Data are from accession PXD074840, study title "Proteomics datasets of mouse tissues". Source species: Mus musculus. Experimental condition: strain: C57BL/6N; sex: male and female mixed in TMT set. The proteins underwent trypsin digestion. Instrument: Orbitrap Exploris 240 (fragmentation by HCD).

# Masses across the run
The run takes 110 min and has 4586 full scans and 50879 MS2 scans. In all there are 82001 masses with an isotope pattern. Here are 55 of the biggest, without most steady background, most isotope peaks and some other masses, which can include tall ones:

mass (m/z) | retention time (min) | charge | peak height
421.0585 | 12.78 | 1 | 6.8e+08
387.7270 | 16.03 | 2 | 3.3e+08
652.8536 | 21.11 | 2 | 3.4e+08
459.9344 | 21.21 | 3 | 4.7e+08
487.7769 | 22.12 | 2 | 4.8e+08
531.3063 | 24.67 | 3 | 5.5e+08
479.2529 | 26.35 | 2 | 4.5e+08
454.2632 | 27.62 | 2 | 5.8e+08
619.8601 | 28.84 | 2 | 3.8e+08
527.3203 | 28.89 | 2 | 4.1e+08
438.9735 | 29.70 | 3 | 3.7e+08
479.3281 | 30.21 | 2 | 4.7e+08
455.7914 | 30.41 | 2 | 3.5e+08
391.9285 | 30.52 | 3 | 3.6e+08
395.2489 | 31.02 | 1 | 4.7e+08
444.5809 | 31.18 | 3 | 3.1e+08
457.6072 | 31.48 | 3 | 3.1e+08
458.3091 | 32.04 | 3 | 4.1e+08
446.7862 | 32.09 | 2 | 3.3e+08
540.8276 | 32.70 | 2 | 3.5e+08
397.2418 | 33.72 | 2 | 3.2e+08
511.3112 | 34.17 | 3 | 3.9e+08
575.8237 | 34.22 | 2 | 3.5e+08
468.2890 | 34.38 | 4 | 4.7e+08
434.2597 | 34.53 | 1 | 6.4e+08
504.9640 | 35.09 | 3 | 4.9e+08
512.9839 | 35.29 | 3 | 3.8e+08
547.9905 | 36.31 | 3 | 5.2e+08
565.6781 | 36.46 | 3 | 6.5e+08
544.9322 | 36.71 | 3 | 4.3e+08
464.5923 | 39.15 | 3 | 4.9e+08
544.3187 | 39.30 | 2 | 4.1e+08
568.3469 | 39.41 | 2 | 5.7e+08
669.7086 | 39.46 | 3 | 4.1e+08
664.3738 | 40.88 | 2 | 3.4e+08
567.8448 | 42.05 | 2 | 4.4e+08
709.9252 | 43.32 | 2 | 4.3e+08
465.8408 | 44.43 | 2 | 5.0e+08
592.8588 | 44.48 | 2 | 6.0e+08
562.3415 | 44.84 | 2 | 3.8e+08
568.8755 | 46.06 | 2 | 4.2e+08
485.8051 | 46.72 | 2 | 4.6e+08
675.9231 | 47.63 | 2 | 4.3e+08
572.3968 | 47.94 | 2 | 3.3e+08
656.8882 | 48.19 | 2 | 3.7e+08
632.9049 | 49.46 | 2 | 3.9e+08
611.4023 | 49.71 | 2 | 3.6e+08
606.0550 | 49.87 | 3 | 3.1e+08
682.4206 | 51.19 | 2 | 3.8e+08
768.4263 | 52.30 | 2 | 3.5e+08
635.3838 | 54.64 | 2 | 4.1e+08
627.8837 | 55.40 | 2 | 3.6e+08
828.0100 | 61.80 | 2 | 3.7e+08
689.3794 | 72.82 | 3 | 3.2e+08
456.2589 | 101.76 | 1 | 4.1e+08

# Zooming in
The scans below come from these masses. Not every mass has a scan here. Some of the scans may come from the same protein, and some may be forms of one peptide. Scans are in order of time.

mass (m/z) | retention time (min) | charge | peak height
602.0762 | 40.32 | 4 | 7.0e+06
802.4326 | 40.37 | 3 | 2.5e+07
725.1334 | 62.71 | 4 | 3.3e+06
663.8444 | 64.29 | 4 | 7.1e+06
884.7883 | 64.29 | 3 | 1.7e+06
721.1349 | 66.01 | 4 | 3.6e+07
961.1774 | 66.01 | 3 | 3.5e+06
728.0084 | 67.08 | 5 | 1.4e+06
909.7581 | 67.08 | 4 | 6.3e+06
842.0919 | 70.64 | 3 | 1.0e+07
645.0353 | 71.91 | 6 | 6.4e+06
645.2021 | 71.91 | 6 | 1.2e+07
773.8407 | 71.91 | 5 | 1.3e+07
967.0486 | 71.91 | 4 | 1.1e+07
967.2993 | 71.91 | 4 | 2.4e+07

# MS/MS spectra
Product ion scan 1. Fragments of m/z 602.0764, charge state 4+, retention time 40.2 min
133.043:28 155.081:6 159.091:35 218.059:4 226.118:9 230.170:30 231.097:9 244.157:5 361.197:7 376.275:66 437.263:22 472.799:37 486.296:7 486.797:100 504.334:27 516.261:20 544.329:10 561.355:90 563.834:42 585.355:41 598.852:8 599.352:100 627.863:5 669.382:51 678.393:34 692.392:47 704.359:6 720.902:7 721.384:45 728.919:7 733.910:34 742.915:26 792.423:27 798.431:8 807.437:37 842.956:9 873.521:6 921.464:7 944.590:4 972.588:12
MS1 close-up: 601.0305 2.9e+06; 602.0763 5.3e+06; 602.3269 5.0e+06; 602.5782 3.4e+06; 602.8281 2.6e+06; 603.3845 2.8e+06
Marked peaks: 376.275 is y1 | 504.334 is y2 | 561.355 is y3 | 721.384 is y4 | 361.197 is y4^2+ | 792.423 is y5 | 921.464 is y6 | 516.261 is b3 | 873.521 is b4 | 437.263 is b4^2+ | 972.588 is b5 | 486.797 is b5^2+ | 563.834 is b7^2+ | 599.352 is b8^2+ | 692.392 is b9^2+ | 742.915 is b10^2+ | 807.437 is b11^2+ | 842.956 is b12^2+ | 244.157 is y2-17^2+ | 544.329 is y3-17 | 704.359 is y4-17 | 733.910 is b10-18^2+ | 798.431 is b11-18^2+ | 944.590 is a5 | 155.081 is int(PG) | 218.059 is int(C(cam)G) | 226.118 is int(PGA) | 231.097 is int(TE) | 133.043 is imm(C(cam)) | 159.091 is imm(W) | 230.170 is intact tag
Potential peptides:
* (tmt)-GNDK(tmt)VPGAWTEAC(cam)GQK(tmt) [firm]
Protein: Cytosolic 10-formyltetrahydrofolate dehydrogenase (Aldh1l1, Q8R0Y6)

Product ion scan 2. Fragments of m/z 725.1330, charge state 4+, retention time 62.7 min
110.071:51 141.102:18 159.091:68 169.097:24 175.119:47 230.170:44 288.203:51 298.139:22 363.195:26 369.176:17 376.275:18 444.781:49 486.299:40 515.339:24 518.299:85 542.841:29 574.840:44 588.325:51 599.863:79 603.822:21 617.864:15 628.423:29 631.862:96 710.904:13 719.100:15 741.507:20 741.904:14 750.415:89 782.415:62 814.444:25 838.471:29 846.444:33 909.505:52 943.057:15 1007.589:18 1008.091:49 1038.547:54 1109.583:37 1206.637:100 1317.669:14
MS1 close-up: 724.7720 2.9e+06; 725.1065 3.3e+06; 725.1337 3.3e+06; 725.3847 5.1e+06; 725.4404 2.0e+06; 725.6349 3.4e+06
Marked peaks: 175.119 is y1 | 288.203 is y2 | 588.325 is y4 | 363.195 is y5^2+ | 838.471 is y6 | 909.505 is y7 | 1038.547 is y8 | 1109.583 is y9 | 1206.637 is y10 | 603.822 is y10^2+ | 444.781 is b4^2+ | 518.299 is b5^2+ | 574.840 is b6^2+ | 631.862 is b7^2+ | 782.415 is b9^2+ | 846.444 is b10^2+ | 1317.669 is y11-17 | 141.102 is int(PA-28) | 169.097 is int(PA) | 298.139 is int(PAE) | 369.176 is int(PAEA) | 110.071 is imm(H) | 159.091 is imm(W) | 230.170 is intact tag
Potential peptides:
* (tmt)-K(tmt)ETAM(ox)INWDQPAEAIHNWIR [firm]
Protein: Cytosolic 10-formyltetrahydrofolate dehydrogenase (Aldh1l1, Q8R0Y6)

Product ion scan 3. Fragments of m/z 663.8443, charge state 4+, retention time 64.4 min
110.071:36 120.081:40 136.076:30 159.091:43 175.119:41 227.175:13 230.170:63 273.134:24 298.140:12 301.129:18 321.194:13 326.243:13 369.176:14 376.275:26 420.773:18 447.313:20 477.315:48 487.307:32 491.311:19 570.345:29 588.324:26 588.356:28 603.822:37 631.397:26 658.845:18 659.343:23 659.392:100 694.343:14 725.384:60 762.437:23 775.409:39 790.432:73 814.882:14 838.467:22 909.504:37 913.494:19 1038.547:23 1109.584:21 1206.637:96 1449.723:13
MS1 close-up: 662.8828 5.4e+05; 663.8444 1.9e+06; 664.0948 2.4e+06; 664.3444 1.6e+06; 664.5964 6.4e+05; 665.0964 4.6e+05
Against scan 2, this peptide measures about 245.15 Da lighter. Recurring here: that scan's y1, y4, y6, y7, y8, y9, y10 and y10^2+.
Marked peaks: 175.119 is y1 | 588.324 is y4 | 725.384 is y5 | 838.467 is y6 | 909.504 is y7 | 1038.547 is y8 | 1109.584 is y9 | 1206.637 is y10 | 603.822 is y10^2+ | 1449.723 is y12 | 487.307 is b2 | 588.356 is b3 | 659.392 is b4 | 790.432 is b5 | 658.845 is y11-18^2+ | 570.345 is b3-18 | 321.194 is b4-18^2+ | 631.397 is a4 | 762.437 is a5 | 659.343 is parent-18^4+ | 273.134 is int(NW-28) | 298.140 is int(PAE) | 301.129 is int(NW) | 369.176 is int(PAEA) | 110.071 is imm(H) | 159.091 is imm(W) | 230.170 is intact tag
Potential peptides:
* K(tmt)ETAMINWDQPAEAIHNWIR [good]
Protein: Cytosolic 10-formyltetrahydrofolate dehydrogenase (Aldh1l1, Q8R0Y6)

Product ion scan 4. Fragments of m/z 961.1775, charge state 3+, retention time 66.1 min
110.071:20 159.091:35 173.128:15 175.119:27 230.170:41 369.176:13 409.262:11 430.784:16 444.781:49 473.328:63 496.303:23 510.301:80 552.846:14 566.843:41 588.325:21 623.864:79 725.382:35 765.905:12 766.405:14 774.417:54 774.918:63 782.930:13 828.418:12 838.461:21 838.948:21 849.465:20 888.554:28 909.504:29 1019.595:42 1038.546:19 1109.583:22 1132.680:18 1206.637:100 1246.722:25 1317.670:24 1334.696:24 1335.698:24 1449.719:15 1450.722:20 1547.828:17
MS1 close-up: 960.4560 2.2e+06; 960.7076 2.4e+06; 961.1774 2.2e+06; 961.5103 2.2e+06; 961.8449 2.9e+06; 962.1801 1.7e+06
Compared with scan 3, the neutral mass is about 229.16 Da heavier. Shared peaks include that scan's y4, y5, y6, y7, y8, y9, y10 and y12. Shifted by that mass: scan 3's b4 to 888.554, b5 to 1019.595.
Marked peaks: 175.119 is y1 | 588.325 is y4 | 725.382 is y5 | 838.461 is y6 | 909.504 is y7 | 1038.546 is y8 | 1109.583 is y9 | 1206.637 is y10 | 1334.696 is y11 | 1449.719 is y12 | 409.262 is b3^2+ | 888.554 is b4 | 444.781 is b4^2+ | 1019.595 is b5 | 510.301 is b5^2+ | 1132.680 is b6 | 566.843 is b6^2+ | 1246.722 is b7 | 623.864 is b7^2+ | 1547.828 is b9 | 774.417 is b9^2+ | 1317.670 is y11-17 | 765.905 is b9-17^2+ | 369.176 is int(PAEA) | 110.071 is imm(H) | 159.091 is imm(W) | 230.170 is intact tag | 766.405 is b9-17^2+ isotope | 774.918 is b9^2+ isotope | 1335.698 is y11 isotope | 1450.722 is y12 isotope
Potential peptides:
* (tmt)-K(tmt)ETAMINWDQPAEAIHNWIR [firm]
Protein: Cytosolic 10-formyltetrahydrofolate dehydrogenase (Aldh1l1, Q8R0Y6)

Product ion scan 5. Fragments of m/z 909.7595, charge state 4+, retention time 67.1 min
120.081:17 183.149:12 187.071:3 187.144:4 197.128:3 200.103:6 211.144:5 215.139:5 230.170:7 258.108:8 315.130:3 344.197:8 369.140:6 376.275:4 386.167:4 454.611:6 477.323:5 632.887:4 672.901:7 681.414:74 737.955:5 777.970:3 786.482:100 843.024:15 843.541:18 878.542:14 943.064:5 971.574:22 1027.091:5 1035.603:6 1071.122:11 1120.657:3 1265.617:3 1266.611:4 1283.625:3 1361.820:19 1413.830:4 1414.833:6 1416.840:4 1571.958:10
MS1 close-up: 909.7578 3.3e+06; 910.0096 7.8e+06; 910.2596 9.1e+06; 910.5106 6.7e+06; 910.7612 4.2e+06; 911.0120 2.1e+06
Marked peaks: 376.275 is y1 | 477.323 is y2 | 843.541 is y6 | 632.887 is y10^2+ | 1361.820 is y11 | 681.414 is y11^2+ | 454.611 is y11^3+ | 737.955 is y12^2+ | 1571.958 is y13 | 786.482 is y13^2+ | 843.024 is y14^2+ | 878.542 is y15^2+ | 943.064 is y16^2+ | 971.574 is y17^2+ | 1035.603 is y18^2+ | 1071.122 is y19^2+ | 1120.657 is y20^2+ | 215.139 is b2 | 1283.625 is b12 | 672.901 is y11-17^2+ | 777.970 is y13-17^2+ | 1027.091 is y18-17^2+ | 197.128 is b2-18 | 344.197 is b3-18 | 1265.617 is b12-18 | 187.144 is a2 | 183.149 is int(LP-28) | 187.071 is int(GE) | 200.103 is int(AQ) | 211.144 is int(LP) | 258.108 is int(GEA) | 315.130 is int(QGE) | 386.167 is int(AQGE) | 120.081 is imm(F) | 230.170 is intact tag | 1266.611 is b12-18 isotope
Potential peptides:
* LTFFNSTLNTSGLVAQGEALPIPGAHRPGLVTK(tmt) [firm]
Protein: Cytosolic 10-formyltetrahydrofolate dehydrogenase (Aldh1l1, Q8R0Y6)

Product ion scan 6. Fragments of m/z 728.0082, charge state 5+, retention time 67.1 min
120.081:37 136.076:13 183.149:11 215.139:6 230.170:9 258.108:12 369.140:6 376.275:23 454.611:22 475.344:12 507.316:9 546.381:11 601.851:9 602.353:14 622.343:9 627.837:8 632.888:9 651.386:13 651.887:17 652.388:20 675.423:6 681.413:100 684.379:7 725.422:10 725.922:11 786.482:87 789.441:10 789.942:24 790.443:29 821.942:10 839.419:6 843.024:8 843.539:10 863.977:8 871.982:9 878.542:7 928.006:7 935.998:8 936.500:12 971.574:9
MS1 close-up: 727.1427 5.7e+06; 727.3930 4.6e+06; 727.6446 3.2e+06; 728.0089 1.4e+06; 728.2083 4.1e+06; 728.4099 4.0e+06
The same neutral mass as scan 5, at another charge and at about the same time. Shared peaks include scan 5's y1, y10^2+, y11^2+, y11^3+, y13^2+, y14^2+, y15^2+ and y17^2+.
Marked peaks: 376.275 is y1 | 632.888 is y10^2+ | 681.413 is y11^2+ | 454.611 is y11^3+ | 786.482 is y13^2+ | 843.024 is y14^2+ | 878.542 is y15^2+ | 971.574 is y17^2+ | 215.139 is b2 | 258.108 is int(GEA) | 120.081 is imm(F) | 230.170 is intact tag
Potential peptides:
* LTFFNSTLNTSGLVAQGEALPIPGAHRPGLVTK(tmt) [good]
Protein: Cytosolic 10-formyltetrahydrofolate dehydrogenase (Aldh1l1, Q8R0Y6)

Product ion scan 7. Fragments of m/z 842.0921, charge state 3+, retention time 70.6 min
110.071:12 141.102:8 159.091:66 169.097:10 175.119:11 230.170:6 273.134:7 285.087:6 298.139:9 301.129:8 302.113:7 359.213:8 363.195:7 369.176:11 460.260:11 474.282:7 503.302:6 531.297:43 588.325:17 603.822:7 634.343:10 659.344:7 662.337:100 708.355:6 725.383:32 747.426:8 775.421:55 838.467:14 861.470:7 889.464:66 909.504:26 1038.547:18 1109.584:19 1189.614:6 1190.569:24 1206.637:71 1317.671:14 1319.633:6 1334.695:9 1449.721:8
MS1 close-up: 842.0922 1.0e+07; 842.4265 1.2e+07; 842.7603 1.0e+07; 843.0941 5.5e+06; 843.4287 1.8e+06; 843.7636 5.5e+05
Compared with scan 3, this peptide measures about 128.09 Da lighter. The peaks in common include that scan's y5, y6, y7, y8, y9, y10, y10^2+ and y12. Moved by the same mass: scan 3's b2 to 359.213 (b1 here), b3 to 460.260 (b2 here), b4 to 531.297 (b3 here), b5 to 662.337 (b4 here).
Marked peaks: 175.119 is y1 | 474.282 is y3 | 588.325 is y4 | 725.383 is y5 | 363.195 is y5^2+ | 838.467 is y6 | 909.504 is y7 | 1038.547 is y8 | 1109.584 is y9 | 1206.637 is y10 | 603.822 is y10^2+ | 1334.695 is y11 | 1449.721 is y12 | 359.213 is b1 | 460.260 is b2 | 531.297 is b3 | 662.337 is b4 | 775.421 is b5 | 889.464 is b6 | 1190.569 is b8 | 708.355 is y5-17 | 1189.614 is y10-17 | 1317.671 is y11-17 | 659.344 is y11-17^2+ | 503.302 is a3 | 634.343 is a4 | 747.426 is a5 | 861.470 is a6 | 141.102 is int(PA-28) | 169.097 is int(PA) | 273.134 is int(NW-28) | 298.139 is int(PAE) | 301.129 is int(NW) | 302.113 is int(WD) | 369.176 is int(PAEA) | 110.071 is imm(H) | 159.091 is imm(W) | 230.170 is intact tag
Potential peptides:
* (tmt)-ETAMINWDQPAEAIHNWIR [firm]
Protein: Cytosolic 10-formyltetrahydrofolate dehydrogenase (Aldh1l1, Q8R0Y6)

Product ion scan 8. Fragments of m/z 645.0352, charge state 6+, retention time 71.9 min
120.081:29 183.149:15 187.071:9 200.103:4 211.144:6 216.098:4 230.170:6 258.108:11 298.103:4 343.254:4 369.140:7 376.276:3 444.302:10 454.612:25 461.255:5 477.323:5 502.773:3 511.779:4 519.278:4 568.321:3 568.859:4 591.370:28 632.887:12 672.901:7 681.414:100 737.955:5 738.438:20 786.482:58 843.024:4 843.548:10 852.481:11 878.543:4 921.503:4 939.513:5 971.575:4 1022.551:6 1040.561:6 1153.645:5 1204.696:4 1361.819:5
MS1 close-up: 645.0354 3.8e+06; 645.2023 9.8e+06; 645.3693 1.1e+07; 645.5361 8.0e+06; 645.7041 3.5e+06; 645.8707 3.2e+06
Compared with scan 5, the neutral mass is about 229.16 Da heavier. The peaks in common include that scan's y11, y11^2+, y11^3+, y12^2+, y13^2+, y14^2+, y15^2+ and y17^2+. Moved by the same mass: that scan's b2 to 444.302.
Marked peaks: 376.276 is y1 | 477.323 is y2 | 843.548 is y6 | 568.859 is y8^2+ | 632.887 is y10^2+ | 1361.819 is y11 | 681.414 is y11^2+ | 454.612 is y11^3+ | 737.955 is y12^2+ | 786.482 is y13^2+ | 843.024 is y14^2+ | 878.543 is y15^2+ | 971.575 is y17^2+ | 343.254 is b1 | 444.302 is b2 | 591.370 is b3 | 738.438 is b4 | 852.481 is b5 | 939.513 is b6 | 1040.561 is b7 | 1153.645 is b8 | 672.901 is y11-17^2+ | 921.503 is b6-18 | 1022.551 is b7-18 | 183.149 is int(LP-28) | 187.071 is int(GE) | 200.103 is int(AQ) | 211.144 is int(LP) | 216.098 is int(NT) | 258.108 is int(GEA) | 519.278 is int(PGAHR) | 120.081 is imm(F) | 230.170 is intact tag
Potential peptides:
* (tmt)-LTFFNSTLNTSGLVAQGEALPIPGAHRPGLVTK(tmt) [firm]
Protein: Cytosolic 10-formyltetrahydrofolate dehydrogenase (Aldh1l1, Q8R0Y6)

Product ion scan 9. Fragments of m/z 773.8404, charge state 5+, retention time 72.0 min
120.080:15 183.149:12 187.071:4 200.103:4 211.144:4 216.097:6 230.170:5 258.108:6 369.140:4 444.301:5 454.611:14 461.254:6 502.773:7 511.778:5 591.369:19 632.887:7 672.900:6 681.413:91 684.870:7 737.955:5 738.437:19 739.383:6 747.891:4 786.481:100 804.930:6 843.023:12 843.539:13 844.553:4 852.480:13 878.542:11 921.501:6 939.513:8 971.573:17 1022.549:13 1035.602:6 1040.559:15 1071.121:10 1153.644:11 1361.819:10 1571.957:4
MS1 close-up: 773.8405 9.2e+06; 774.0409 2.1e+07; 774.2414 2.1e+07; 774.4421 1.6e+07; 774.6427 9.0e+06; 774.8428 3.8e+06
Same neutral mass as scan 8, at another charge and at about the same time. Shared peaks include that scan's y11, y11^2+, y11^3+, y12^2+, y13^2+, y14^2+, y15^2+ and y17^2+.
Marked peaks: 632.887 is y10^2+ | 1361.819 is y11 | 681.413 is y11^2+ | 454.611 is y11^3+ | 737.955 is y12^2+ | 1571.957 is y13 | 786.481 is y13^2+ | 843.023 is y14^2+ | 878.542 is y15^2+ | 971.573 is y17^2+ | 1035.602 is y18^2+ | 1071.121 is y19^2+ | 444.301 is b2 | 591.369 is b3 | 738.437 is b4 | 852.480 is b5 | 939.513 is b6 | 1040.559 is b7 | 1153.644 is b8 | 672.900 is y11-17^2+ | 921.501 is b6-18 | 1022.549 is b7-18 | 183.149 is int(LP-28) | 187.071 is int(GE) | 200.103 is int(AQ) | 211.144 is int(LP) | 216.097 is int(NT) | 258.108 is int(GEA) | 120.080 is imm(F) | 230.170 is intact tag
Potential peptides:
* (tmt)-LTFFNSTLNTSGLVAQGEALPIPGAHRPGLVTK(tmt) [firm]
Protein: Cytosolic 10-formyltetrahydrofolate dehydrogenase (Aldh1l1, Q8R0Y6)

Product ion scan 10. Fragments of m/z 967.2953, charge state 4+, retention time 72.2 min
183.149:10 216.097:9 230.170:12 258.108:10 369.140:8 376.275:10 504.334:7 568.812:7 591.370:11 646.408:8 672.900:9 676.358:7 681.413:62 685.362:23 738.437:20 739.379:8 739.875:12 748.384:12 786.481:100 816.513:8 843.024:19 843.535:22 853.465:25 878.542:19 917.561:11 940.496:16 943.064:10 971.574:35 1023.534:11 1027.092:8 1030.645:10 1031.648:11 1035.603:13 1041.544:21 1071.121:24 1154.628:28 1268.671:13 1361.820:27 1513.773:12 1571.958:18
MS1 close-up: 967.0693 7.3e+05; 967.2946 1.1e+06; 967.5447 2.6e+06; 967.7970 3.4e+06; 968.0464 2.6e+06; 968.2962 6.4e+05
Compared with scan 8, the neutral mass is about 0.98 Da heavier. Recurring here: scan 8's b4, y1, y11, y11^2+, y13^2+, y14^2+, y15^2+ and y17^2+. Moved by the same mass: scan 8's b5 to 853.465, b6 to 940.496, b7 to 1041.544, b8 to 1154.628.
Marked peaks: 376.275 is y1 | 1361.820 is y11 | 681.413 is y11^2+ | 1571.958 is y13 | 786.481 is y13^2+ | 843.024 is y14^2+ | 878.542 is y15^2+ | 943.064 is y16^2+ | 971.574 is y17^2+ | 1035.603 is y18^2+ | 1071.121 is y19^2+ | 591.370 is b3 | 738.437 is b4 | 853.465 is b5 | 940.496 is b6 | 1041.544 is b7 | 1154.628 is b8 | 1268.671 is b9 | 1513.773 is b12 | 672.900 is y11-17^2+ | 1027.092 is y18-17^2+ | 1023.534 is b7-18 | 216.097 is int(NT) | 258.108 is int(GEA) | 230.170 is intact tag
Potential peptides:
* (tmt)-LTFFN(deam)STLNTSGLVAQGEALPIPGAHRPGLVTK(tmt) [firm]
Protein: Cytosolic 10-formyltetrahydrofolate dehydrogenase (Aldh1l1, Q8R0Y6)

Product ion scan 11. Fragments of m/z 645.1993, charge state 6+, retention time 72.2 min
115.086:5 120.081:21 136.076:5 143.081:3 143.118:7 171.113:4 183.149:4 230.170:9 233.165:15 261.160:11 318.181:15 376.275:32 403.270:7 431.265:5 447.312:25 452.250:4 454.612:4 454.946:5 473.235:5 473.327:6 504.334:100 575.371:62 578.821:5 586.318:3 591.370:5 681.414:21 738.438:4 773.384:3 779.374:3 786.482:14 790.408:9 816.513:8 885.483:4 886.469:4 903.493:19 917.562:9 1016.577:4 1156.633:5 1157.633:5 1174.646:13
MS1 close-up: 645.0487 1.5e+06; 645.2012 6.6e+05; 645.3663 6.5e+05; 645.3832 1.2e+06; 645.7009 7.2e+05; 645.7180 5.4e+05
Marked peaks: 376.275 is y1 | 681.414 is y11^2+ | 454.612 is y11^3+ | 786.482 is y13^2+ | 591.370 is b3 | 738.438 is b4 | 120.081 is imm(F) | 230.170 is intact tag | 454.946 is y11^3+ isotope
Potential peptides:
* (tmt)-LTFFNSTLN(deam)TSGLVAQGEALPIPGAHRPGLVTK(tmt) [speculative]
* (tmt)-LTFFN(deam)STLNTSGLVAQGEALPIPGAHRPGLVTK(tmt) [speculative]
Too few site-determining ions to place the modification firmly.
Protein: Cytosolic 10-formyltetrahydrofolate dehydrogenase (Aldh1l1, Q8R0Y6), if the peptide is right

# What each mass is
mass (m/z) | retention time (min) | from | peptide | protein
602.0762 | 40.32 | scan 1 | (tmt)-GNDK(tmt)VPGAWTEAC(cam)GQK(tmt) | Aldh1l1
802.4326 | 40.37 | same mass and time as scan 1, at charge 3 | (tmt)-GNDK(tmt)VPGAWTEAC(cam)GQK(tmt) | Aldh1l1
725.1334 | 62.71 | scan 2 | (tmt)-K(tmt)ETAM(ox)INWDQPAEAIHNWIR | Aldh1l1
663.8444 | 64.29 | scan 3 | K(tmt)ETAMINWDQPAEAIHNWIR | Aldh1l1
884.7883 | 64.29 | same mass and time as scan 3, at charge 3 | K(tmt)ETAMINWDQPAEAIHNWIR | Aldh1l1
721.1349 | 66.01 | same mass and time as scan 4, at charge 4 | (tmt)-K(tmt)ETAMINWDQPAEAIHNWIR | Aldh1l1
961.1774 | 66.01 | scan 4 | (tmt)-K(tmt)ETAMINWDQPAEAIHNWIR | Aldh1l1
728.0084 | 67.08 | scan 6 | LTFFNSTLNTSGLVAQGEALPIPGAHRPGLVTK(tmt) | Aldh1l1
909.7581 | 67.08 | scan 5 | LTFFNSTLNTSGLVAQGEALPIPGAHRPGLVTK(tmt) | Aldh1l1
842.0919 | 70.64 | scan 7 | (tmt)-ETAMINWDQPAEAIHNWIR | Aldh1l1
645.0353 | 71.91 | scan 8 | (tmt)-LTFFNSTLNTSGLVAQGEALPIPGAHRPGLVTK(tmt) | Aldh1l1
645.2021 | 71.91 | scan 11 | (tmt)-LTFFNSTLN(deam)TSGLVAQGEALPIPGAHRPGLVTK(tmt) (only a guess) | Aldh1l1, if the peptide is right
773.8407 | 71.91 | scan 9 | (tmt)-LTFFNSTLNTSGLVAQGEALPIPGAHRPGLVTK(tmt) | Aldh1l1
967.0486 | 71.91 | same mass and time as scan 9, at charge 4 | (tmt)-LTFFNSTLNTSGLVAQGEALPIPGAHRPGLVTK(tmt) | Aldh1l1
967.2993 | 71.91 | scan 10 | (tmt)-LTFFN(deam)STLNTSGLVAQGEALPIPGAHRPGLVTK(tmt) | Aldh1l1

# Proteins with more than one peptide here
- Scans 1, 2, 3, 4, 5, 6, 7, 8, 9 and 10: 4 peptides of Cytosolic 10-formyltetrahydrofolate dehydrogenase (Aldh1l1, Q8R0Y6). These scans cover residues 206-274 of its 902 residues. Scan 11 may belong here too.